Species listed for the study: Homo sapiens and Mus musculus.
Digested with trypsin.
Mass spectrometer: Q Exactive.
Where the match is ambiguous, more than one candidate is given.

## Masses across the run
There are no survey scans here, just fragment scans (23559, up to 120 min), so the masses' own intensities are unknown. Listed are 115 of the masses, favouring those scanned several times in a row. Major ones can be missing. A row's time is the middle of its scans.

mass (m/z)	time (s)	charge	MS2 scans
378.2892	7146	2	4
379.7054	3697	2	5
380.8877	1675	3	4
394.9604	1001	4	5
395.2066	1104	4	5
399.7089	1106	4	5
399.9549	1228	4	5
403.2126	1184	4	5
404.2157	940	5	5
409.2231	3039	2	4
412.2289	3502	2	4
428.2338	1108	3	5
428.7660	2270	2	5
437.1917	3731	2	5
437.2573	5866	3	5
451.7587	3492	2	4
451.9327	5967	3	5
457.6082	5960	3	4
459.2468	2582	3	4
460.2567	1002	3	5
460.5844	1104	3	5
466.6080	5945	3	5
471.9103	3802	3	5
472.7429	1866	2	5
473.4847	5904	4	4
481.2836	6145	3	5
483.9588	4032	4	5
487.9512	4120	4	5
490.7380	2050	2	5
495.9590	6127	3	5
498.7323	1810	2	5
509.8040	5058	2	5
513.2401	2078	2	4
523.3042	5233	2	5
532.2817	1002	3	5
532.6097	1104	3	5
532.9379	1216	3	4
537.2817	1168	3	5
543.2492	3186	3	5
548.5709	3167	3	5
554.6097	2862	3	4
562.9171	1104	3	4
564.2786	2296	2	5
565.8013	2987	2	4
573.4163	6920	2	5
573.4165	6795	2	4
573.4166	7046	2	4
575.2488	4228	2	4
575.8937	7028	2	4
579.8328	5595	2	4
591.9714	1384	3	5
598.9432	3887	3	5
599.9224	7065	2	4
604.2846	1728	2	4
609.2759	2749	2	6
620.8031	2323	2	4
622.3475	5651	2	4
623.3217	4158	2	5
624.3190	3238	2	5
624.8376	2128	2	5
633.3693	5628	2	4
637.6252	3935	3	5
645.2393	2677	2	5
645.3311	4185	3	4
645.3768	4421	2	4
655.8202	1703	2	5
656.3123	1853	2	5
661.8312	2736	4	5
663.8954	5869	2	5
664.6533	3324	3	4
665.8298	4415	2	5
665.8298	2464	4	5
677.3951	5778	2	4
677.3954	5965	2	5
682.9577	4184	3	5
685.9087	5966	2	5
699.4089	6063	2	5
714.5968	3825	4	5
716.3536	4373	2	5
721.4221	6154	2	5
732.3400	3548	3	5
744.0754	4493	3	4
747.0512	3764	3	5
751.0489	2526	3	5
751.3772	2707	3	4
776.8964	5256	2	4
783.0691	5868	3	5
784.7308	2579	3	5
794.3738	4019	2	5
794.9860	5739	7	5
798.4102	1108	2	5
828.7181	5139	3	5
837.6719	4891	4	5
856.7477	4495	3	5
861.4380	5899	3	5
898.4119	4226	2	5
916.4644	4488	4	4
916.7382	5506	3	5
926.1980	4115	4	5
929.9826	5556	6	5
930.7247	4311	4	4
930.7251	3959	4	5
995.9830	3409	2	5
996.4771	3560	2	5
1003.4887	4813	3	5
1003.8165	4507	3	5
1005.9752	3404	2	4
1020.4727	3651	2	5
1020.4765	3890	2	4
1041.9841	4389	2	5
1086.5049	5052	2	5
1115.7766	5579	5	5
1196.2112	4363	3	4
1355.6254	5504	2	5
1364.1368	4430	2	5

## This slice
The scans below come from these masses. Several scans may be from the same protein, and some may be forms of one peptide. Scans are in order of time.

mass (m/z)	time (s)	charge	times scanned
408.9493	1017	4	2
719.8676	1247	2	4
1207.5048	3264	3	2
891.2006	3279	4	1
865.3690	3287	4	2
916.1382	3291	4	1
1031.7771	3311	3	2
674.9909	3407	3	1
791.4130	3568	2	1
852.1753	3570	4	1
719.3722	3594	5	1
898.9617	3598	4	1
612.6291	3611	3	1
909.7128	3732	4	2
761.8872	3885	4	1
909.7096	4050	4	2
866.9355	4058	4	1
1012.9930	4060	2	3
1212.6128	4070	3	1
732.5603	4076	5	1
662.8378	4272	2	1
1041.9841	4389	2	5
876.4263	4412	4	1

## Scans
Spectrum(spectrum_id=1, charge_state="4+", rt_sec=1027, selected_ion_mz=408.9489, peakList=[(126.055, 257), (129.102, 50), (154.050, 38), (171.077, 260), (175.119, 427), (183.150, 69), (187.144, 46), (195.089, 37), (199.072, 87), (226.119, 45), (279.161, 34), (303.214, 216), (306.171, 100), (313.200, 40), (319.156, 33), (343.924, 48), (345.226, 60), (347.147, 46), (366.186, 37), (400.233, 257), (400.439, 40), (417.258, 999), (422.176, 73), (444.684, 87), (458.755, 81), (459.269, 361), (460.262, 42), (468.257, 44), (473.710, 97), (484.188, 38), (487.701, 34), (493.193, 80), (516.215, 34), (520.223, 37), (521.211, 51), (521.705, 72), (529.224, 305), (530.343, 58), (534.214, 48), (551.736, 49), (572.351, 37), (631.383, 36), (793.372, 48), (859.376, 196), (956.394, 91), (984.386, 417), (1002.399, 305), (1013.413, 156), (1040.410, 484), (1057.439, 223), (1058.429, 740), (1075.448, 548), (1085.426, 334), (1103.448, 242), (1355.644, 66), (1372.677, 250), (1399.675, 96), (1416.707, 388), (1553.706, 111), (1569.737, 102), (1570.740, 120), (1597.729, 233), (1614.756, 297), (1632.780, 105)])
Possible identities:
1) ESPLHGTQNTINKR, carrying a calcium ion in place of two protons (+37.947 Da) at an undetermined site	90%
Interpreted peaks: 417.258 -> y3 | 1075.448 -> a10 | 175.119 -> y1 | 984.386 -> b9-H2O | 1085.426 -> b10-H2O | 1002.399 -> b9 | 400.233 -> y3-NH3 | 1103.448 -> b10 | 303.214 -> y2 | 1632.780 -> parent | 444.684 -> b8++ | 493.193 -> b9-NH3++ | 530.343 -> y4 | 460.262 -> y12+++

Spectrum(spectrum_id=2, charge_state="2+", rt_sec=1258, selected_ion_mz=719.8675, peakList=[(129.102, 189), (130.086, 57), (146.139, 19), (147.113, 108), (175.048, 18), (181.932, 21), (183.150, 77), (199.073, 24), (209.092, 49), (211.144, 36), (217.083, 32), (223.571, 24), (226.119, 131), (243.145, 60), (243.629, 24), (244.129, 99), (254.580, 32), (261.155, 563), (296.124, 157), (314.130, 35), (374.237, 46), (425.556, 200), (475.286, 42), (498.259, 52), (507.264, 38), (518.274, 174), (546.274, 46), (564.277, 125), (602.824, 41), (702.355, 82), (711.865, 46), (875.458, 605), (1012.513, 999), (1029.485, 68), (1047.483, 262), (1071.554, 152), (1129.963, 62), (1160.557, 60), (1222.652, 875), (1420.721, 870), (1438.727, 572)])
Possible identities:
1) ESPLHGTQNTINK	99%
Interpreted peaks: 1012.513 -> y9 | 1222.652 -> y11 | 875.458 -> y8 | 1438.727 -> parent | 261.155 -> y2 | 1047.483 -> b10-H2O | 129.102 -> y1-H2O | 296.124 -> b3-H2O | 564.277 -> b5 | 147.113 -> y1 | 244.129 -> y2-NH3 | 183.150 -> int. PL-CO | 243.145 -> y2-H2O | 1160.557 -> b11-H2O | 130.086 -> y1-NH3 | 374.237 -> y3 | 475.286 -> y4 | 602.824 -> y11-H2O++ | 211.144 -> int. PL | 314.130 -> b3 | 217.083 -> b2 | 199.073 -> b2-H2O

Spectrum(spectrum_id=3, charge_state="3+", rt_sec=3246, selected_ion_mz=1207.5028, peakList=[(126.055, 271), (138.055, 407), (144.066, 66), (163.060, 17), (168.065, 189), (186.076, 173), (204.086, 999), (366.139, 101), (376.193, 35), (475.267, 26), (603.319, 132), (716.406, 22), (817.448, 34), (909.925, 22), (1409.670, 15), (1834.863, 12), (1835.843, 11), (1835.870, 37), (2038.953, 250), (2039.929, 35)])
Possible identities:
1) WTNDLGSN(HexNAc4Hex6)MTIGAVNSR	90%
Interpreted peaks: 204.086 -> oxonium HexNAc | 138.055 -> oxonium HexNAc fragment | 2038.953 -> Y1 | 168.065 -> oxonium HexNAc-2H2O | 186.076 -> oxonium HexNAc-H2O | 603.319 -> y6 | 366.139 -> oxonium HexHexNAc | 144.066 -> oxonium HexNAc fragment | 1835.870 -> Y0 | 376.193 -> y3 | 817.448 -> y8 | 475.267 -> y4 | 716.406 -> y7

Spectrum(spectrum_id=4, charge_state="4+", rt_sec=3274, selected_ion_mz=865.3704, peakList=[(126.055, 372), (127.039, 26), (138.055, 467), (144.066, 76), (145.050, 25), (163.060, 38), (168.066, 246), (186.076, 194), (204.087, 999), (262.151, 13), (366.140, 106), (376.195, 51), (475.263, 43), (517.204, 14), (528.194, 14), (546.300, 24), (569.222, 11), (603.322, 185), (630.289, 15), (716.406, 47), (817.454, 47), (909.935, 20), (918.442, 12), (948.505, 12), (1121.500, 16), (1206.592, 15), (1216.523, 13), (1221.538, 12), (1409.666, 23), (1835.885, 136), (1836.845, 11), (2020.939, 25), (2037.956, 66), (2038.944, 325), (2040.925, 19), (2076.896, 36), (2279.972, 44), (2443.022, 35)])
Possible identities:
1) WTNDLGSN(HexNAc4Hex5)MTIGAVNSR	90%
Interpreted peaks: 204.087 -> oxonium HexNAc | 138.055 -> oxonium HexNAc fragment | 2038.944 -> Y1 | 168.066 -> oxonium HexNAc-2H2O | 186.076 -> oxonium HexNAc-H2O | 603.322 -> y6 | 1835.885 -> Y0 | 366.140 -> oxonium HexHexNAc | 144.066 -> oxonium HexNAc fragment | 376.195 -> y3 | 716.406 -> y7 | 817.454 -> y8 | 475.263 -> y4 | 546.300 -> y5 | 1206.592 -> y12 | 630.289 -> b5 | 528.194 -> oxonium Hex2HexNAc | 517.204 -> b4 | 262.151 -> y2 | 1216.523 -> b11-NH3 | 918.442 -> Y0++

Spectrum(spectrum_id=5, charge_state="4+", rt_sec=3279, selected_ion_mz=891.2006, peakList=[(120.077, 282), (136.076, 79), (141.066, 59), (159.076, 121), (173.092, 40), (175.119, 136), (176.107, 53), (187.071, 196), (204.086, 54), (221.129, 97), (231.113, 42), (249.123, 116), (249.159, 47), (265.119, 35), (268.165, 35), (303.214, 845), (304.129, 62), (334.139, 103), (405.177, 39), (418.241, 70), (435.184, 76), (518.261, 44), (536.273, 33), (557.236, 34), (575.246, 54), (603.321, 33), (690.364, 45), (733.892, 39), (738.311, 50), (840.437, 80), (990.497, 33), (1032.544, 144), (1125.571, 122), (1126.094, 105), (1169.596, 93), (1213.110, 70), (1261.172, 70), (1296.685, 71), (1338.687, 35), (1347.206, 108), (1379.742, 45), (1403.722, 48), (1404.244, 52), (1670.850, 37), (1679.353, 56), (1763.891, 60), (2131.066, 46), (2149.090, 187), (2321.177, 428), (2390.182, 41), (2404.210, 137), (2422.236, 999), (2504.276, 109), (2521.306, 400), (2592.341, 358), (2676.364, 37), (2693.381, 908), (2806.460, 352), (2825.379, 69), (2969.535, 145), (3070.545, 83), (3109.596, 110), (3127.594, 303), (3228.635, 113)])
Possible identities:
1) GEFTGTYITAVTATSN(-nh3)EIKESPLHGTQNTINKR	10%
2) GEFTGTYITAVTATSNEIKESPLHGTQNTIN(-nh3)KR	10%
3) GEFTGTYITAVTATSNEIKESPLHGTQN(-nh3)TINKR	10%
4) GEFTGTYITAVTATSNEIKESPLHGTQ(-nh3)NTINKR	5%
5) something unlisted	65%
Too few site-determining ions to place the modification firmly.
Interpreted peaks, assuming the first: 2422.236 -> y22 | 2693.381 -> y25 | 303.214 -> y2 | 2321.177 -> y21 | 2521.306 -> y23 | 2592.341 -> y24 | 2806.460 -> y26 | 3127.594 -> y29 | 187.071 -> b2 | 2149.090 -> y19 | 2969.535 -> y27 | 2404.210 -> y22-H2O | 175.119 -> y1 | 1125.571 -> y20++ | 159.076 -> a2 | 249.123 -> int. FT | 3228.635 -> y30 | 3109.596 -> y29-H2O | 2504.276 -> y23-NH3 | 1347.206 -> y25++ | 334.139 -> b3 | 221.129 -> int. FT-CO | 3070.545 -> y28 | 136.076 -> imm Y | 435.184 -> b4 | 1296.685 -> y24++ | 1261.172 -> y23++ | 1679.353 -> y31-H2O++ | 575.246 -> b6-H2O | 738.311 -> b7-H2O | 1403.722 -> y26++ | 2131.066 -> y19-H2O | 231.113 -> int. FT-H2O | 173.092 -> int. TA | 2676.364 -> y25-NH3 | 265.119 -> int. TY | 1338.687 -> y25-NH3++ | 990.497 -> y27+++

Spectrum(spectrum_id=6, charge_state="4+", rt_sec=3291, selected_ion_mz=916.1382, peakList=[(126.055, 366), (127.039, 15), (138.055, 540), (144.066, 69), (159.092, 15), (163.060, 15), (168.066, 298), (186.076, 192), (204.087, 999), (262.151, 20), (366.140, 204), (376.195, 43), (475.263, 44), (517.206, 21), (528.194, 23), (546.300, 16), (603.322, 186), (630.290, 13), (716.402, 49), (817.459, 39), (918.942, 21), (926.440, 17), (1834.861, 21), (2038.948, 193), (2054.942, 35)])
Possible identities:
1) WTNDLGSNM(ox)TIGAVNSR plus an N-glycan near 1810 Da; its composition is open	90%
Interpreted peaks: 204.087 -> oxonium HexNAc | 138.055 -> oxonium HexNAc fragment | 168.066 -> oxonium HexNAc-2H2O | 366.140 -> oxonium HexHexNAc | 186.076 -> oxonium HexNAc-H2O | 603.322 -> y6 | 144.066 -> oxonium HexNAc fragment | 716.402 -> y7 | 475.263 -> y4 | 376.195 -> y3 | 817.459 -> y8 | 2054.942 -> Y1 | 528.194 -> oxonium Hex2HexNAc | 517.206 -> b4 | 262.151 -> y2 | 926.440 -> Y0++ | 546.300 -> y5 | 159.092 -> imm W | 630.290 -> b5

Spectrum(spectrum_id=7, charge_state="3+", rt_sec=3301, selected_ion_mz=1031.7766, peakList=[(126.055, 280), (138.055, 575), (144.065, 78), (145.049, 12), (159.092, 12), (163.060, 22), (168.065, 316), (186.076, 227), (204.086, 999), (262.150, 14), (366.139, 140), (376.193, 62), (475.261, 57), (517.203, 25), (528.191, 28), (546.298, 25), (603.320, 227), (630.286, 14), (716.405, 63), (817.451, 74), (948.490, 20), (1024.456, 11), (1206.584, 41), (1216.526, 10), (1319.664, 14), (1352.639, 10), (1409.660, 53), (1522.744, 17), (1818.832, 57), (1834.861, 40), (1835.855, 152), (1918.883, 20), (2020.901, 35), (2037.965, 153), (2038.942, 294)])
Possible identities:
1) WTNDLGSN(HexNAc3Hex4)MTIGAVNSR	90%
Interpreted peaks: 204.086 -> oxonium HexNAc | 138.055 -> oxonium HexNAc fragment | 168.065 -> oxonium HexNAc-2H2O | 2038.942 -> Y1 | 603.320 -> y6 | 186.076 -> oxonium HexNAc-H2O | 1835.855 -> Y0 | 366.139 -> oxonium HexHexNAc | 144.065 -> oxonium HexNAc fragment | 817.451 -> y8 | 716.405 -> y7 | 376.193 -> y3 | 475.261 -> y4 | 1206.584 -> y12 | 528.191 -> oxonium Hex2HexNAc | 546.298 -> y5 | 517.203 -> b4 | 948.490 -> y9 | 630.286 -> b5 | 1319.664 -> y13 | 262.150 -> y2 | 159.092 -> imm W | 1216.526 -> b11-NH3

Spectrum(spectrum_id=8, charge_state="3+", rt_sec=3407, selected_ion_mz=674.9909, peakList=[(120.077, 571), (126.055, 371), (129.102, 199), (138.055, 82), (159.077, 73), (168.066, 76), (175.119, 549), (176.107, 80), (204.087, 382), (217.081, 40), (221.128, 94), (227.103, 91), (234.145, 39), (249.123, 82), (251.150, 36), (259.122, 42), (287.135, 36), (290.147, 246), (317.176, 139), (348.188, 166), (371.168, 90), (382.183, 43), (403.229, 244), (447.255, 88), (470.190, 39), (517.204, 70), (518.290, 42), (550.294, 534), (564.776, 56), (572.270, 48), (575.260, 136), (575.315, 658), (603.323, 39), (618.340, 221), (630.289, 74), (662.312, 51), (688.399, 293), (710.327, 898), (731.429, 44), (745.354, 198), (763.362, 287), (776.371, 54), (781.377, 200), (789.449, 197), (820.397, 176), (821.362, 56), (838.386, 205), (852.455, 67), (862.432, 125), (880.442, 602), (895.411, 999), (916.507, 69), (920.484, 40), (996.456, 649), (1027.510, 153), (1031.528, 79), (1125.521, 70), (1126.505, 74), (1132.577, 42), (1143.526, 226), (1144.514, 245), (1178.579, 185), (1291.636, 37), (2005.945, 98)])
Possible identities:
1) KFSESTTVFTGQC(cam)FIDR	99%
Interpreted peaks: 895.411 -> y7 | 710.327 -> y5 | 996.456 -> y8 | 880.442 -> b8 | 175.119 -> y1 | 550.294 -> y4 | 763.362 -> b7-H2O | 290.147 -> y2 | 403.229 -> y3 | 1143.526 -> y9 | 838.386 -> y6 | 781.377 -> b7 | 1027.510 -> b9 | 862.432 -> b8-H2O | 221.128 -> int. FT-CO | 249.123 -> int. FT | 1126.505 -> y9-NH3 | 159.077 -> int. TG | 1125.521 -> y9-H2O | 564.776 -> b10++ | 821.362 -> y6-NH3 | 662.312 -> b6-H2O | 572.270 -> y9++ | 382.183 -> b7-H2O++ | 217.081 -> int. SE | 287.135 -> int. TGQ

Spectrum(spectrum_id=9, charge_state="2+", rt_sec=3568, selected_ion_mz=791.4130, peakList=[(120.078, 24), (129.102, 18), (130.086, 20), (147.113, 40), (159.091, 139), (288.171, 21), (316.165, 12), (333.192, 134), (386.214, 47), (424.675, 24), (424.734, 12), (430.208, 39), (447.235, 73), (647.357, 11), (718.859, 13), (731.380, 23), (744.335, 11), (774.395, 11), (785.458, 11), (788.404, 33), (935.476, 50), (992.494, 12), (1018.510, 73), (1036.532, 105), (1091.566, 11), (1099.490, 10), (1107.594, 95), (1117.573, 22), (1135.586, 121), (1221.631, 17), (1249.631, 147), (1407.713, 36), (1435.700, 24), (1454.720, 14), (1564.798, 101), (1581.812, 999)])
Possible identities:
1) RTQPTFGFTVNWK	99%
Interpreted peaks: 1581.812 -> parent | 1249.631 -> b11 | 159.091 -> imm W | 333.192 -> y2 | 1135.586 -> b10 | 1036.532 -> b9 | 1107.594 -> a10 | 1018.510 -> b9-H2O | 447.235 -> y3 | 935.476 -> b8 | 386.214 -> b3 | 147.113 -> y1 | 430.208 -> y3-NH3 | 1407.713 -> y12-H2O | 788.404 -> b7 | 120.078 -> imm F | 1435.700 -> b12 | 731.380 -> b6 | 1117.573 -> b10-H2O | 130.086 -> y1-NH3 | 129.102 -> y1-H2O | 1221.631 -> a11 | 316.165 -> y2-NH3 | 647.357 -> y5

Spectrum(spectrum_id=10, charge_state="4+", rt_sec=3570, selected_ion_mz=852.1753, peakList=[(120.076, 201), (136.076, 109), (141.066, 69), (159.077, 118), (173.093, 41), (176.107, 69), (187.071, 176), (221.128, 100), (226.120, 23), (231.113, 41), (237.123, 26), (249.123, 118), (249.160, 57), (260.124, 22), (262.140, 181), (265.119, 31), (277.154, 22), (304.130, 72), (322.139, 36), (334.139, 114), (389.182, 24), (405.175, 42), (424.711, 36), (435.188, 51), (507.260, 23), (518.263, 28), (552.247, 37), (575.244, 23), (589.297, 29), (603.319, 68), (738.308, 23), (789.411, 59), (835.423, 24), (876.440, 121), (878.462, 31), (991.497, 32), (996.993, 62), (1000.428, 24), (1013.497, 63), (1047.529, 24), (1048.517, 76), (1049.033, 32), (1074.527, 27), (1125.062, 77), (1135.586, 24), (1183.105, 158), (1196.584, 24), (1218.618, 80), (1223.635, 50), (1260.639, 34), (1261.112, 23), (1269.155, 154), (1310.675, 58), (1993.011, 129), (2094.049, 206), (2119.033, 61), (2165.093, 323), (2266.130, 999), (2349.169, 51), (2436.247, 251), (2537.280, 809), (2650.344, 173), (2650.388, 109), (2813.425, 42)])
Possible identities:
1) GEFTGTYITAVTATSNEIKESPLHGTQNTIN(-nh3)K	30%
2) GEFTGTYITAVTATSNEIKESPLHGTQN(-nh3)TINK	5%
3) something unlisted	65%
Too few site-determining ions to place the modification firmly.
Interpreted peaks, assuming the first: 2266.130 -> y21 | 2537.280 -> y24 | 2165.093 -> y20 | 2436.247 -> y23 | 2094.049 -> y19 | 187.071 -> b2 | 1183.105 -> y22++ | 1269.155 -> y24++ | 1993.011 -> y18 | 159.077 -> a2 | 249.123 -> int. FT | 334.139 -> b3 | 2650.388 -> y25 | 136.076 -> imm Y | 221.128 -> int. FT-CO | 1218.618 -> y23++ | 1125.062 -> y21-NH3++ | 1048.517 -> b20-H2O++ | 304.130 -> int. GTY-H2O | 603.319 -> y11++ | 996.993 -> y18++ | 249.160 -> int. YI-CO | 435.188 -> b4 | 2813.425 -> y26 | 173.093 -> int. TA | 231.113 -> int. FT-H2O | 322.139 -> int. GTY | 1260.639 -> y24-NH3++ | 265.119 -> int. TY | 1074.527 -> y20-NH3++ | 237.123 -> int. TY-CO | 1047.529 -> y19++ | 226.120 -> y2-H2O | 738.308 -> b7-H2O | 575.244 -> b6-H2O | 260.124 -> int. TGT | 277.154 -> int. YI

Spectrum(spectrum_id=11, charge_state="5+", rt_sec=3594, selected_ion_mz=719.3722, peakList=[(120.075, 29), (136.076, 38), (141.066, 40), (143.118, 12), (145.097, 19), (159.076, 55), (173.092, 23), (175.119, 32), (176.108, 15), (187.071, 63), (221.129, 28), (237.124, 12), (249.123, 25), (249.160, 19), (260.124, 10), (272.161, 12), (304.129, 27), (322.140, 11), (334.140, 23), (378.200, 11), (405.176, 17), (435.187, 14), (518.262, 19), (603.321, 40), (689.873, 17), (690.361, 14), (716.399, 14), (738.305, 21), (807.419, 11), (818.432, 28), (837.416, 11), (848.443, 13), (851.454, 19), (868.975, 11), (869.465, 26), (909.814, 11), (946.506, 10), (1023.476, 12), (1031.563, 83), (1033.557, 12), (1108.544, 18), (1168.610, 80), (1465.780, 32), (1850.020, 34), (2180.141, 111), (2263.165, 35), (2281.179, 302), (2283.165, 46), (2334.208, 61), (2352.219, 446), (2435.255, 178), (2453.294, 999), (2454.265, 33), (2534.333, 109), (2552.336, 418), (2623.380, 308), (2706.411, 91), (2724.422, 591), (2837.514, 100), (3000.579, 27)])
Possible identities:
1) GEFTGTYITAVTATSNEIK(me)ESPLHGTQNTINKR	65%
2) GEFTGTYITAVTATSNEIKE(me)SPLHGTQNTINKR	25%
Too few site-determining ions to place the modification firmly.
Interpreted peaks, assuming the first: 2453.294 -> y22 | 2724.422 -> y25 | 2352.219 -> y21 | 2552.336 -> y23 | 2623.380 -> y24 | 2281.179 -> y20 | 2435.255 -> y22-H2O | 2180.141 -> y19 | 2534.333 -> y23-H2O | 2837.514 -> y26 | 2706.411 -> y25-H2O | 1031.563 -> y9 | 1168.610 -> y10 | 187.071 -> b2 | 2334.208 -> y21-H2O | 159.076 -> a2 | 136.076 -> imm Y | 2263.165 -> y20-H2O | 1850.020 -> y16 | 175.119 -> y1 | 1465.780 -> y13 | 221.129 -> int. FT-CO | 818.432 -> y22+++ | 304.129 -> int. GTY-H2O | 3000.579 -> y27 | 249.123 -> int. FT | 334.140 -> b3 | 173.092 -> int. TA | 738.305 -> b7-H2O | 145.097 -> int. TA-CO | 851.454 -> y23+++ | 689.873 -> y12++ | 435.187 -> b4 | 1023.476 -> b10-H2O | 272.161 -> int. K(me)E | 378.200 -> int. TYI | 322.140 -> int. GTY | 868.975 -> y15++ | 946.506 -> y26+++ | 260.124 -> int. TGT

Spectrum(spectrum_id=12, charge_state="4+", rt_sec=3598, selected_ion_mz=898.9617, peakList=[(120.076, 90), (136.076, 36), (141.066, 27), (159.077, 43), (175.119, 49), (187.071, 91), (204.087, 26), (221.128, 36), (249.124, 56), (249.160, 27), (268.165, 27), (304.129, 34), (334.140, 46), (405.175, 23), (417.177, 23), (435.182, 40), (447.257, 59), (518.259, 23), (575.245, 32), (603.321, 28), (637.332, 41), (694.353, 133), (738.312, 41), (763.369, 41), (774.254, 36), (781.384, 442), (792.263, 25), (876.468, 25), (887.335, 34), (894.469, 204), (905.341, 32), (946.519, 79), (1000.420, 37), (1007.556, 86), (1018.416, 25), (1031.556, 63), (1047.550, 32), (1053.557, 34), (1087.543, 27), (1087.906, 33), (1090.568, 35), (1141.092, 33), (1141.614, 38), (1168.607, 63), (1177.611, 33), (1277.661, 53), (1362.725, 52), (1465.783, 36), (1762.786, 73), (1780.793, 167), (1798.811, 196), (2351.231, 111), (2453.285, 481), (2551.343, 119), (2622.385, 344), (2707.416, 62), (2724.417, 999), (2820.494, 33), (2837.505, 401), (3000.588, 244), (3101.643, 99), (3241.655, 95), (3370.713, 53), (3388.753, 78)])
Possible identities:
1) GEFTGTYITAVTATSNEIK(me)ESPLHGTQNTINKR	20%
2) GEFTGTYITAVTATSNE(me)IKESPLHGTQNTINKR	10%
3) GEFTGTYITAVTATSNEIKE(me)SPLHGTQNTINKR	10%
4) something unlisted	60%
Too few site-determining ions to place the modification firmly.
Interpreted peaks, assuming the first: 2724.417 -> y25 | 2453.285 -> y22 | 2837.505 -> y26 | 3000.588 -> y27 | 894.469 -> parent-H2O++++ | 3101.643 -> y28 | 3241.655 -> y30-H2O | 187.071 -> b2 | 946.519 -> y26+++ | 3388.753 -> y31-H2O | 1031.556 -> y9 | 1168.607 -> y10 | 2707.416 -> y25-NH3 | 249.124 -> int. FT | 1362.725 -> y25++ | 175.119 -> y1 | 334.140 -> b3 | 159.077 -> a2 | 738.312 -> b7-H2O | 435.182 -> b4 | 1465.783 -> y13 | 136.076 -> imm Y | 221.128 -> int. FT-CO | 1090.568 -> y19++ | 1053.557 -> y29+++ | 1141.092 -> y20++ | 2820.494 -> y26-NH3 | 575.245 -> b6-H2O | 417.177 -> b4-H2O

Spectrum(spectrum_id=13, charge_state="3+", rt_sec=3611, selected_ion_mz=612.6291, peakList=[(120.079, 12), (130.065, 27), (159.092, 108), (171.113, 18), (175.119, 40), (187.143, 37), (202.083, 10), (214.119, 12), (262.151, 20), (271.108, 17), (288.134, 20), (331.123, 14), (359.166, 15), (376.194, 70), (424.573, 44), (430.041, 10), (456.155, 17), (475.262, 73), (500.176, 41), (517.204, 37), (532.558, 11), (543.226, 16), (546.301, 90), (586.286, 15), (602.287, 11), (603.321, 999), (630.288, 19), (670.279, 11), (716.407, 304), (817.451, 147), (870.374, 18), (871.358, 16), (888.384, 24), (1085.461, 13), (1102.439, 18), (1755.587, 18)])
Possible identities:
1) WTNDLGSNMTIGAVNSR	99%
Interpreted peaks: 603.321 -> y6 | 716.407 -> y7 | 817.451 -> y8 | 159.092 -> imm W | 546.301 -> y5 | 475.262 -> y4 | 376.194 -> y3 | 500.176 -> b4-NH3 | 175.119 -> y1 | 517.204 -> b4 | 888.384 -> b8 | 288.134 -> b2 | 262.151 -> y2 | 630.288 -> b5 | 870.374 -> b8-H2O | 171.113 -> int. LG | 871.358 -> b8-NH3 | 359.166 -> y3-NH3 | 331.123 -> int. TND | 214.119 -> int. VN | 670.279 -> b6-NH3 | 202.083 -> int. SN

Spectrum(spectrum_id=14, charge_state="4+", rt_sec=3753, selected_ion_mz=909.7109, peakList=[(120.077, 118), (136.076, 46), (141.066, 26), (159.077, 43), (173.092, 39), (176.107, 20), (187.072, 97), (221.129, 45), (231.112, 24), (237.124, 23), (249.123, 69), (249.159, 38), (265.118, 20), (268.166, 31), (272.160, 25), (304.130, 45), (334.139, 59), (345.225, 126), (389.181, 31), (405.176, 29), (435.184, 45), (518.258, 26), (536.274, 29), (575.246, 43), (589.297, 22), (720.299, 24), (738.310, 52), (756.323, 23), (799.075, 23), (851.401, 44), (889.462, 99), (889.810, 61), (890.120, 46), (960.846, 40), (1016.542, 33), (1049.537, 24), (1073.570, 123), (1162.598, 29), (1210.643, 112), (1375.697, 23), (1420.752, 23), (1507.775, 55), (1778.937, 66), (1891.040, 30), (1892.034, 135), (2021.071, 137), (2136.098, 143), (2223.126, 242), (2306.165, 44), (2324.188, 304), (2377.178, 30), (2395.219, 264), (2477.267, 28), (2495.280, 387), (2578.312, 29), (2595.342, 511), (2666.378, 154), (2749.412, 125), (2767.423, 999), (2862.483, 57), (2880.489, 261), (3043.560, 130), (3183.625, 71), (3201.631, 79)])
Possible identities:
1) GEFTGTYITAVTATSNEIKESPLH(cam)GTQNTINKR	15%
2) GEFTGTYITAVTATSNEIKESPLHGTQNTINK(cam)R	10%
3) GEFTGTYITAVTATSNEIK(cam)ESPLHGTQNTINKR	10%
4) something unlisted	65%
Too few site-determining ions to place the modification firmly.
Interpreted peaks, assuming the first: 2767.423 -> y25 | 2595.342 -> y23 | 2324.188 -> y20 | 2395.219 -> y21 | 2880.489 -> y26 | 2223.126 -> y19 | 2666.378 -> y24 | 2136.098 -> y18 | 3043.560 -> y27 | 2749.412 -> y25-H2O | 889.462 -> y24+++ | 187.072 -> b2 | 3201.631 -> y29 | 3183.625 -> y29-H2O | 249.123 -> int. FT | 334.139 -> b3 | 2862.483 -> y26-H2O | 738.310 -> b7-H2O | 136.076 -> imm Y | 221.129 -> int. FT-CO | 435.184 -> b4 | 851.401 -> b8-H2O | 2306.165 -> y20-H2O | 159.077 -> a2 | 575.246 -> b6-H2O | 960.846 -> y26+++ | 173.092 -> int. TA | 2377.178 -> y21-H2O | 1162.598 -> y20++ | 2578.312 -> y23-NH3 | 272.160 -> int. TAV | 231.112 -> int. FT-H2O | 799.075 -> y21+++ | 1375.697 -> y25-NH3++ | 756.323 -> b7 | 237.124 -> int. TY-CO | 265.118 -> int. TY

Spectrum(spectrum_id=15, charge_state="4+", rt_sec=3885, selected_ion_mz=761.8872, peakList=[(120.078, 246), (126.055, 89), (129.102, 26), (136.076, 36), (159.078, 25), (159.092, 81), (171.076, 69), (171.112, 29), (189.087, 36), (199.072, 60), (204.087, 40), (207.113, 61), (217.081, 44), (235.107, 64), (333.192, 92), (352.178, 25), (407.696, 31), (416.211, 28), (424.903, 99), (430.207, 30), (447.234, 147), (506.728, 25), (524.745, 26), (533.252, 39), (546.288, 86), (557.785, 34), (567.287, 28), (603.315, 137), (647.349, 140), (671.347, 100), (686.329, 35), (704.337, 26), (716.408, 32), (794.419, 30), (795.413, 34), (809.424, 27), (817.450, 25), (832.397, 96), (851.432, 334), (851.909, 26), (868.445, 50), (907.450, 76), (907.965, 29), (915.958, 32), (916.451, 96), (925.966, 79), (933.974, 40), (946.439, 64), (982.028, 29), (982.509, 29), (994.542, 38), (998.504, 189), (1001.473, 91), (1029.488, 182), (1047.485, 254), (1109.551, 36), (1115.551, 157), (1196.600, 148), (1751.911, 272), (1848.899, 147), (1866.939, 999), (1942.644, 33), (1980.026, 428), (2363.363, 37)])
Possible identities:
1) ESPLHGTQNTINK(carb)RTQPTFGFTVNWK	40%
2) something unlisted	60%
Interpreted peaks: 1866.939 -> y15 | 1980.026 -> y16 | 851.432 -> y7 | 1047.485 -> b10-H2O | 120.078 -> imm F | 998.504 -> y8 | 1196.600 -> y10 | 1848.899 -> b16 | 447.234 -> y3 | 647.349 -> y5 | 832.397 -> b8-H2O | 916.451 -> b16-NH3++ | 333.192 -> y2 | 159.092 -> imm W | 946.439 -> b9-H2O | 199.072 -> b2-H2O | 868.445 -> y14-NH3++ | 217.081 -> b2 | 933.974 -> y15++ | 533.252 -> b10++ | 189.087 -> a2 | 915.958 -> b16-H2O++ | 430.207 -> y3-NH3 | 794.419 -> y6 | 982.028 -> y16-NH3++ | 524.745 -> b10-NH3++ | 129.102 -> y1-H2O | 704.337 -> b7-H2O

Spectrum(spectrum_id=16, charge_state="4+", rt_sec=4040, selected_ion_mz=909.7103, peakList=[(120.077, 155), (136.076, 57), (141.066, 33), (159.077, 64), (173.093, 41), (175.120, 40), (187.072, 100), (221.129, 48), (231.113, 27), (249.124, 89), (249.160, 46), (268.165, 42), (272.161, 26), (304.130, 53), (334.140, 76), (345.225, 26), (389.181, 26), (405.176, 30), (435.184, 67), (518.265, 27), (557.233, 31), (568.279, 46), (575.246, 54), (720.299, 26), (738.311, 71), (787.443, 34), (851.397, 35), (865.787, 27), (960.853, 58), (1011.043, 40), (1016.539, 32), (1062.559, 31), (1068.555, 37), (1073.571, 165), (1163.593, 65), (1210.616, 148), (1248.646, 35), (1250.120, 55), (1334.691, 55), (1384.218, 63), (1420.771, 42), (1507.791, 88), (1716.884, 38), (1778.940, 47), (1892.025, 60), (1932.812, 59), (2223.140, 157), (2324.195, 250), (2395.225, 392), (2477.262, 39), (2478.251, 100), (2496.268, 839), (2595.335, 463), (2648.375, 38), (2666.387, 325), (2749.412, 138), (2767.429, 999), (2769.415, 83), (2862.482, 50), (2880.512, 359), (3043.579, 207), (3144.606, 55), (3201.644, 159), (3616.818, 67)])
Possible identities:
1) GEFTGTYITAVTATSNEIKESPLH(cam)GTQNTINKR	15%
2) GEFTGTYITAVTATSNEIKESPLHGTQNTINK(cam)R	10%
3) GEFTGTYITAVTATSNEIK(cam)ESPLHGTQNTINKR	5%
4) something unlisted	70%
Too few site-determining ions to place the modification firmly.
Interpreted peaks, assuming the first: 2767.429 -> y25 | 2496.268 -> y22 | 2595.335 -> y23 | 2395.225 -> y21 | 2880.512 -> y26 | 2666.387 -> y24 | 2324.195 -> y20 | 3043.579 -> y27 | 3201.644 -> y29 | 2223.140 -> y19 | 2749.412 -> y25-H2O | 2478.251 -> y22-H2O | 187.072 -> b2 | 249.124 -> int. FT | 334.140 -> b3 | 738.311 -> b7-H2O | 435.184 -> b4 | 159.077 -> a2 | 1384.218 -> y25++ | 960.853 -> y26+++ | 136.076 -> imm Y | 3144.606 -> y28 | 575.246 -> b6-H2O | 2862.482 -> y26-H2O | 221.129 -> int. FT-CO | 173.093 -> int. TA | 175.120 -> y1 | 2648.375 -> y24-H2O | 1716.884 -> y31-NH3++ | 1068.555 -> y18++ | 1248.646 -> y22++ | 851.397 -> b8-H2O | 231.113 -> int. FT-H2O | 865.787 -> y23+++ | 272.161 -> int. TAV

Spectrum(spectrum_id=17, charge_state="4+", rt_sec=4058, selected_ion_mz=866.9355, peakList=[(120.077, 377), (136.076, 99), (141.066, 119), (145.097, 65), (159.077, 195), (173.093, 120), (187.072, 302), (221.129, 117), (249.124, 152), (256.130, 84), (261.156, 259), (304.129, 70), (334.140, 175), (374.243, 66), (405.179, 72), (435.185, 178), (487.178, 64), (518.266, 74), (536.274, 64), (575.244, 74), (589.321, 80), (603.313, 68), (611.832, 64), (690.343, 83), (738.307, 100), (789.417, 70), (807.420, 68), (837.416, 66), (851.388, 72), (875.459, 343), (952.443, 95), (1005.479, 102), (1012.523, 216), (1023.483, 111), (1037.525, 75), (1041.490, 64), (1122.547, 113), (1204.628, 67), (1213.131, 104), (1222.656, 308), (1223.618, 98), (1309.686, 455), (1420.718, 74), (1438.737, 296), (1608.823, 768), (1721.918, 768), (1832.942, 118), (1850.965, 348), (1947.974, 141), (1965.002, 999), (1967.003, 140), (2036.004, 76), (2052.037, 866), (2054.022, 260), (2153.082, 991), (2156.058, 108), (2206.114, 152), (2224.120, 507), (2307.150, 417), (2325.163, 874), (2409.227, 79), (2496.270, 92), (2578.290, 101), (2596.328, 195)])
Relative to scan 2, this peptide measures about 2025.99 Da heavier. The peaks in common include scan 2's y2, y3, y8, y9 and y11.
Possible identities:
1) GEFTGTYITAVTATSNEIK(ac)ESPLHGTQNTINK	85%
2) something unlisted	15%
Interpreted peaks: 1965.002 -> y17 | 2153.082 -> y19 | 2325.163 -> y21 | 2052.037 -> y18 | 1608.823 -> y14 | 1721.918 -> y15 | 2224.120 -> y20 | 1309.686 -> y12 | 2307.150 -> y21-H2O | 1850.965 -> y16 | 875.459 -> y8 | 1222.656 -> y11 | 187.072 -> b2 | 1438.737 -> y13 | 261.156 -> y2 | 1012.523 -> y9 | 159.077 -> a2 | 2596.328 -> y24 | 435.185 -> b4 | 334.140 -> b3 | 2206.114 -> y20-H2O | 249.124 -> int. FT | 1947.974 -> y17-NH3 | 173.093 -> int. TA | 1832.942 -> y16-H2O | 221.129 -> int. FT-CO | 1122.547 -> b11-H2O | 1023.483 -> b10-H2O | 2156.058 -> b20 | 1005.479 -> b19-NH3++ | 2578.290 -> y24-H2O | 738.307 -> b7-H2O | 136.076 -> imm Y | 952.443 -> b9-H2O | 1420.718 -> y13-H2O | 575.244 -> b6-H2O | 851.388 -> b8-H2O | 603.313 -> y11-NH3++ | 374.243 -> y3 | 145.097 -> int. TA-CO | 611.832 -> y11++ | 1041.490 -> b10

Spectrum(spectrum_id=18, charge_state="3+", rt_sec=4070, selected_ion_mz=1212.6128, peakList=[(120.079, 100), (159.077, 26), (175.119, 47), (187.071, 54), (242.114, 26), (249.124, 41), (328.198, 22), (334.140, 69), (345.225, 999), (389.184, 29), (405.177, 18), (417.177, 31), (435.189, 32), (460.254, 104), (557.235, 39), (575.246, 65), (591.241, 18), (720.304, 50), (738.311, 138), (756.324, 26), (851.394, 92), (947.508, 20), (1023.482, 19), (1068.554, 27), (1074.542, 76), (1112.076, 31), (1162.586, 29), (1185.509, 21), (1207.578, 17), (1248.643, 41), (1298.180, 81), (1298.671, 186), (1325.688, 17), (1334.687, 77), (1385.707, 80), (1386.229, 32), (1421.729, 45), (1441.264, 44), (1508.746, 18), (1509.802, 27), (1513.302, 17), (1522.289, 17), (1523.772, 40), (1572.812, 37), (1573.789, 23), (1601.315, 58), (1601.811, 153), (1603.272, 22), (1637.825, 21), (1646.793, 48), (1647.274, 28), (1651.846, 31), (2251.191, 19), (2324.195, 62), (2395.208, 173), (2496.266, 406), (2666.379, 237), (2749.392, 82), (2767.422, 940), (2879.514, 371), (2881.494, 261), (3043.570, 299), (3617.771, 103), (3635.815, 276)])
Possible identities:
1) GEFTGTYITAVTATSNEIKESPLH(cam)GTQNTINKR	35%
2) GEFTGTYITAVTATSNEIKESPLHGTQNTINK(cam)R	20%
3) GEFTGTYITAVTATSNEIK(cam)ESPLHGTQNTINKR	10%
4) GEFTGTYITAVTATSNEIKE(cam)SPLHGTQNTINKR	5%
5) something unlisted	30%
Too few site-determining ions to place the modification firmly.
Interpreted peaks, assuming the first: 2767.422 -> y25 | 2496.266 -> y22 | 3043.570 -> y27 | 3635.815 -> parent | 2666.379 -> y24 | 1298.671 -> y23++ isotope | 2395.208 -> y21 | 1601.811 -> y29++ isotope | 738.311 -> b7-H2O | 120.079 -> imm F | 851.394 -> b8-H2O | 2749.392 -> y25-H2O | 1298.180 -> y23++ | 334.140 -> b3 | 575.246 -> b6-H2O | 2324.195 -> y20 | 1601.315 -> y29++ | 187.071 -> b2 | 175.119 -> y1 | 1248.643 -> y22++ | 249.124 -> int. FT | 1572.812 -> y28++ | 435.189 -> b4 | 1112.076 -> y19++ | 1651.846 -> y14 | 417.177 -> b4-H2O | 1162.586 -> y20++ | 1068.554 -> y18++ | 159.077 -> a2 | 756.324 -> b7 | 1023.482 -> b10-H2O | 1513.302 -> y27-H2O++ | 1522.289 -> y27++

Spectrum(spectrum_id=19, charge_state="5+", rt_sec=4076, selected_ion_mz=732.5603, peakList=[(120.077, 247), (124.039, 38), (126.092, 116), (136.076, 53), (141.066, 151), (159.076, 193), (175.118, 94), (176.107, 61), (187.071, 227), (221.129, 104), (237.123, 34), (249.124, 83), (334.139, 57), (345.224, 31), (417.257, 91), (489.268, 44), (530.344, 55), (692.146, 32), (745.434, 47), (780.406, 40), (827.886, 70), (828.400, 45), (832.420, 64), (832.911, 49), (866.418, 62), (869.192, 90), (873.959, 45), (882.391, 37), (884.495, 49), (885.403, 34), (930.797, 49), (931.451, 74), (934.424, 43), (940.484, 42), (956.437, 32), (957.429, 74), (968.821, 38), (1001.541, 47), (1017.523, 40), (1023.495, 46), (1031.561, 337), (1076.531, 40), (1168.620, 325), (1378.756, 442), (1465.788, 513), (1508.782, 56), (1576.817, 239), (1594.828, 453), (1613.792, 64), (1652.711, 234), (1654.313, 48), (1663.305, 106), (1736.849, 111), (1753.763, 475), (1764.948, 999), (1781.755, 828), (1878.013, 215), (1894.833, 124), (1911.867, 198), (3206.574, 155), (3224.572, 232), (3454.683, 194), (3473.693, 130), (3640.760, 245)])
Possible identities:
1) GEFTGT(ph)YITAVTATSNEIKESPLHGTQNTINKR	25%
2) GEFTGTYITAVTATS(ph)NEIKESPLHGTQNTINKR	15%
3) GEFT(ph)GTYITAVTATSNEIKESPLHGTQNTINKR	10%
4) GEFTGTYIT(ph)AVTATSNEIKESPLHGTQNTINKR	10%
5) something unlisted	40%
Too few site-determining ions to place the modification firmly.
Interpreted peaks, assuming the first: 1465.788 -> y13 | 1594.828 -> y14 | 1378.756 -> y12 | 1031.561 -> y9 | 1168.620 -> y10 | 1576.817 -> y14-H2O | 3224.572 -> y29 | 187.071 -> b2 | 3454.683 -> y31-H2O | 159.076 -> a2 | 3206.574 -> y29-H2O | 1736.849 -> y31++ | 221.129 -> int. FT-CO | 175.118 -> y1 | 417.257 -> y3 | 249.124 -> int. FT | 334.139 -> b3 | 530.344 -> y4 | 136.076 -> imm Y | 1654.313 -> y30-H2O++ | 745.434 -> y6 | 489.268 -> y13+++

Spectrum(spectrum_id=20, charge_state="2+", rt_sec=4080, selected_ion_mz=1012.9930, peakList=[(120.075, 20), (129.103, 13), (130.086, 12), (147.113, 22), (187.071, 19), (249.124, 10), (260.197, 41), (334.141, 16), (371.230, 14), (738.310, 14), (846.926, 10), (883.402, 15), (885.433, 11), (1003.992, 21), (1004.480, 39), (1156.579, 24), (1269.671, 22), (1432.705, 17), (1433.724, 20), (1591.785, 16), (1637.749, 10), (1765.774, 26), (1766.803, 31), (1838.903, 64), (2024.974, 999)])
Possible identities:
1) GEFTGTYITAVTATSNEIK with a sodium ion in place of a proton (+21.982 Da) (unlocalised)	40%
2) something unlisted	60%
Interpreted peaks: 2024.974 -> parent | 1838.903 -> y17 | 260.197 -> y2 | 1004.480 -> parent-NH3++ | 1765.774 -> b17 | 1156.579 -> y11 | 147.113 -> y1 | 1269.671 -> y12 | 1003.992 -> parent-H2O++ | 187.071 -> b2 | 1432.705 -> y13 | 334.141 -> b3 | 738.310 -> b7-H2O | 129.103 -> y1-H2O | 130.086 -> y1-NH3 | 885.433 -> y8

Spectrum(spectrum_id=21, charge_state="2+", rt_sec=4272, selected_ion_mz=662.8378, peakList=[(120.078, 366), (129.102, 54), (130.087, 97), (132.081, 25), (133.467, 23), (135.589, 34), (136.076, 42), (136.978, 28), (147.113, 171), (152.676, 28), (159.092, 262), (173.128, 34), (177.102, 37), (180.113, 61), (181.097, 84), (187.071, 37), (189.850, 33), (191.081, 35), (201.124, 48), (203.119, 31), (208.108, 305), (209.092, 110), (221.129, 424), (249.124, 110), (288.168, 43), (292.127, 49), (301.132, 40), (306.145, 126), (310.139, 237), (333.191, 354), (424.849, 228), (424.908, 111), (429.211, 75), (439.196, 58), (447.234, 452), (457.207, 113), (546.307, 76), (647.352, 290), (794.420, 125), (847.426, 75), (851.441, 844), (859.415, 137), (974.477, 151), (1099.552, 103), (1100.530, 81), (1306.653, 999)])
Relative to scan 9, this peptide measures about 257.15 Da lighter. Recurring here: scan 9's y1, y2, y3 and y5.
Possible identities:
1) QPTFGFTVNWK	99%
Interpreted peaks: 851.441 -> y7 | 447.234 -> y3 | 221.129 -> int. TF-CO | 120.078 -> imm F | 333.191 -> y2 | 208.108 -> b2-H2O | 647.352 -> y5 | 159.092 -> imm W | 310.139 -> b3-NH3 | 147.113 -> y1 | 974.477 -> b9-H2O | 306.145 -> int. TFG | 794.420 -> y6 | 457.207 -> b4-NH3 | 209.092 -> b2-NH3 | 249.124 -> int. TF | 1099.552 -> y9 | 130.087 -> y1-NH3 | 546.307 -> y4 | 129.102 -> y1-H2O | 201.124 -> int. TV | 301.132 -> int. NW | 173.128 -> int. TV-CO

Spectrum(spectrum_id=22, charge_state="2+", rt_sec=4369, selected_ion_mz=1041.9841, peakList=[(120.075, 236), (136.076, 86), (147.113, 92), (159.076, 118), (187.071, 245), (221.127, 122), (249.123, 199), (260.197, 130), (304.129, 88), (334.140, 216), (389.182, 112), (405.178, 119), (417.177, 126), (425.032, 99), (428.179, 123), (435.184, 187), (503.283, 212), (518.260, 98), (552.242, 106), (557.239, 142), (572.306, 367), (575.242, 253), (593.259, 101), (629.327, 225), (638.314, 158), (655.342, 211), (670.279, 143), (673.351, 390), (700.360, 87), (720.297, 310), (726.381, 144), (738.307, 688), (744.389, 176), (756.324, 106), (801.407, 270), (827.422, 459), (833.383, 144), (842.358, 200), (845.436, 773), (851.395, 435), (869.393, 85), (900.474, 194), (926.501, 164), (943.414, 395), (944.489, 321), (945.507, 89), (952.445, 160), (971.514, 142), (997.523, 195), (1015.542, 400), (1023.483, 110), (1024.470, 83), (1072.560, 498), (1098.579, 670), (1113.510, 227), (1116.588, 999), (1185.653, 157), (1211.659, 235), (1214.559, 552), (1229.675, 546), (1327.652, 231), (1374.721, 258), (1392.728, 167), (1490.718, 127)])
Compared with scan 17, this peptide measures about 1381.76 Da lighter. The peaks in common include scan 17's b2, b3 and b4. Moved by the same mass: that scan's y18 to 670.279 (y5 here), y20 to 842.358 (y7 here), y21 to 943.414 (y8 here), y24 to 1214.559 (y11 here).
Possible identities:
1) GEFTGTYITAVTATS(ph)NEIK	98%
Interpreted peaks: 1116.588 -> y11-H3PO4 | 845.436 -> y8-H3PO4 | 738.307 -> b7-H2O | 1214.559 -> y11 | 1229.675 -> y12-H3PO4 | 851.395 -> b8-H2O | 1015.542 -> y10-H3PO4 | 943.414 -> y8 | 673.351 -> y6-H3PO4 | 572.306 -> y5-H3PO4 | 944.489 -> y9-H3PO4 | 575.242 -> b6-H2O | 187.071 -> b2 | 1327.652 -> y12 | 1113.510 -> y10 | 334.140 -> b3 | 503.283 -> y4 | 842.358 -> y7 | 249.123 -> int. FT | 435.184 -> b4 | 744.389 -> y7-H3PO4 | 1392.728 -> y13-H3PO4 | 952.445 -> b9-H2O | 670.279 -> y5 | 260.197 -> y2 | 1490.718 -> y13 | 417.177 -> b4-H2O | 221.127 -> int. FT-CO | 159.076 -> a2 | 1023.483 -> b10-H2O | 756.324 -> b7 | 593.259 -> b6 | 147.113 -> y1 | 136.076 -> imm Y | 869.393 -> b8 | 1024.470 -> y9-H2O

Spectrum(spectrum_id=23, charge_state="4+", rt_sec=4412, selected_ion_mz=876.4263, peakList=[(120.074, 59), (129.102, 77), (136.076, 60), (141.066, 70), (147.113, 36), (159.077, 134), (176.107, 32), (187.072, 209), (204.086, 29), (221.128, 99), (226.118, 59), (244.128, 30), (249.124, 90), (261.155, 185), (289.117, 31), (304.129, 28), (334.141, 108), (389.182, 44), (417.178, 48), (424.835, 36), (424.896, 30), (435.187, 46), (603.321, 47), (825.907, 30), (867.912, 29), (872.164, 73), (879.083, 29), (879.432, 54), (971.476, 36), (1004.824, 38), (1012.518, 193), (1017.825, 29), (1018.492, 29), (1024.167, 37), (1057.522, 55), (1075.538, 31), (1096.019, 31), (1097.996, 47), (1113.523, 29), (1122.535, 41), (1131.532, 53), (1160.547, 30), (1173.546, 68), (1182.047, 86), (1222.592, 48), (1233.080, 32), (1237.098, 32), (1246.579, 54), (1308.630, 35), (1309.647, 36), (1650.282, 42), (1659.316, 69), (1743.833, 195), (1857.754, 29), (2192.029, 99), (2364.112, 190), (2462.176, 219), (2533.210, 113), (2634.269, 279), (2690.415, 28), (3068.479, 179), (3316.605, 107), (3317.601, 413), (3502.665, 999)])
Compared with scan 22, the neutral mass is about 1419.72 Da heavier. Recurring here: scan 22's b2, b3, b4 and y1. Moved by the same mass: scan 22's y10 to 2533.210 (y23 here), y11 to 2634.269 (y24 here).
Possible identities:
1) GEFTGTYITAVTATSNEIKES(ph)PLHGTQNTINK	75%
2) GEFTGTYITAVTATS(ph)NEIKESPLHGTQNTINK	5%
3) something unlisted	20%
Too few site-determining ions to place the modification firmly.
Interpreted peaks, assuming the first: 3502.665 -> parent | 2634.269 -> y24 | 2462.176 -> y22 | 187.072 -> b2 | 1743.833 -> b17 | 1012.518 -> y9 | 261.155 -> y2 | 3068.479 -> y28 | 159.077 -> a2 | 2533.210 -> y23 | 334.141 -> b3 | 3316.605 -> y30 | 221.128 -> int. FT-CO | 249.124 -> int. FT | 1182.047 -> y21++ | 129.102 -> y1-H2O | 872.164 -> parent-NH3++++ | 1173.546 -> y21-NH3++ | 136.076 -> imm Y | 1057.522 -> b20++ | 1131.532 -> y20++ | 1222.592 -> y22-H2O++ | 417.178 -> b4-H2O | 603.321 -> y11-NH3++ | 435.187 -> b4 | 1650.282 -> y30-NH3++ | 1122.535 -> b11-H2O | 147.113 -> y1 | 1308.630 -> y24-H2O++ | 1237.098 -> b23-H2O++ | 1096.019 -> y19++ | 244.128 -> y2-NH3

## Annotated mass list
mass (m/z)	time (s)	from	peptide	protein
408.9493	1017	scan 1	ESPLHGTQNTINKR with a calcium ion in place of two protons (+37.947 Da); the site is not settled	AVD of Gallus gallus, a contaminant
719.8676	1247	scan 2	ESPLHGTQNTINK	AVD of Gallus gallus, a contaminant
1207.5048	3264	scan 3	WTNDLGSN(HexNAc4Hex6)MTIGAVNSR	AVD of Gallus gallus, a contaminant
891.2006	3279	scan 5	GEFTGTYITAVTATSN(-nh3)EIKESPLHGTQNTINKR (only a guess)	AVD of Gallus gallus, a contaminant, if the peptide is right
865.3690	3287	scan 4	WTNDLGSN(HexNAc4Hex5)MTIGAVNSR	AVD of Gallus gallus, a contaminant
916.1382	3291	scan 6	WTNDLGSNM(ox)TIGAVNSR, glycosylated (about 1810 Da of glycan, composition uncertain)	AVD of Gallus gallus, a contaminant
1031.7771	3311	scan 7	WTNDLGSN(HexNAc3Hex4)MTIGAVNSR	AVD of Gallus gallus, a contaminant
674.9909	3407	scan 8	KFSESTTVFTGQC(cam)FIDR	AVD of Gallus gallus, a contaminant
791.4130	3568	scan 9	RTQPTFGFTVNWK	AVD of Gallus gallus, a contaminant
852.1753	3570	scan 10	GEFTGTYITAVTATSNEIKESPLHGTQNTIN(-nh3)K (only a guess)	AVD of Gallus gallus, a contaminant, if the peptide is right
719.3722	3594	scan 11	GEFTGTYITAVTATSNEIK(me)ESPLHGTQNTINKR (site uncertain)	AVD of Gallus gallus, a contaminant
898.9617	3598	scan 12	GEFTGTYITAVTATSNEIK(me)ESPLHGTQNTINKR (only a guess)	AVD of Gallus gallus, a contaminant, if the peptide is right
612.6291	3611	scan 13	WTNDLGSNMTIGAVNSR	AVD of Gallus gallus, a contaminant
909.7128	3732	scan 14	GEFTGTYITAVTATSNEIKESPLH(cam)GTQNTINKR (only a guess)	AVD of Gallus gallus, a contaminant, if the peptide is right
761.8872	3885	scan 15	ESPLHGTQNTINK(carb)RTQPTFGFTVNWK (only a guess)	AVD of Gallus gallus, a contaminant, if the peptide is right
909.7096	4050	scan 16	GEFTGTYITAVTATSNEIKESPLH(cam)GTQNTINKR (only a guess)	AVD of Gallus gallus, a contaminant, if the peptide is right
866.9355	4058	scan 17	GEFTGTYITAVTATSNEIK(ac)ESPLHGTQNTINK	AVD of Gallus gallus, a contaminant
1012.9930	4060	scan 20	GEFTGTYITAVTATSNEIK plus a sodium ion in place of a proton (+21.982 Da), site not determined (only a guess)	AVD of Gallus gallus, a contaminant, if the peptide is right
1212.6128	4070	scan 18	GEFTGTYITAVTATSNEIKESPLH(cam)GTQNTINKR (only a guess)	AVD of Gallus gallus, a contaminant, if the peptide is right
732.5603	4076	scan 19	GEFTGT(ph)YITAVTATSNEIKESPLHGTQNTINKR (only a guess)	AVD of Gallus gallus, a contaminant, if the peptide is right
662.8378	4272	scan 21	QPTFGFTVNWK	AVD of Gallus gallus, a contaminant
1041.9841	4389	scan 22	GEFTGTYITAVTATS(ph)NEIK	AVD of Gallus gallus, a contaminant
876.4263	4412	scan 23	GEFTGTYITAVTATSNEIKES(ph)PLHGTQNTINK (uncertain)	AVD of Gallus gallus, a contaminant, if the peptide is right

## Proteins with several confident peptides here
- Scans 1, 2, 3, 4, 6, 7, 8, 9, 11, 13, 17, 21 and 22: 9 peptides of Avidin (AVD, P02701, Gallus gallus), a common contaminant. These scans cover residues 34-111 of its 152 residues. Scans 5, 10, 12, 14, 15, 16, 18, 19, 20 and 23 may belong here too.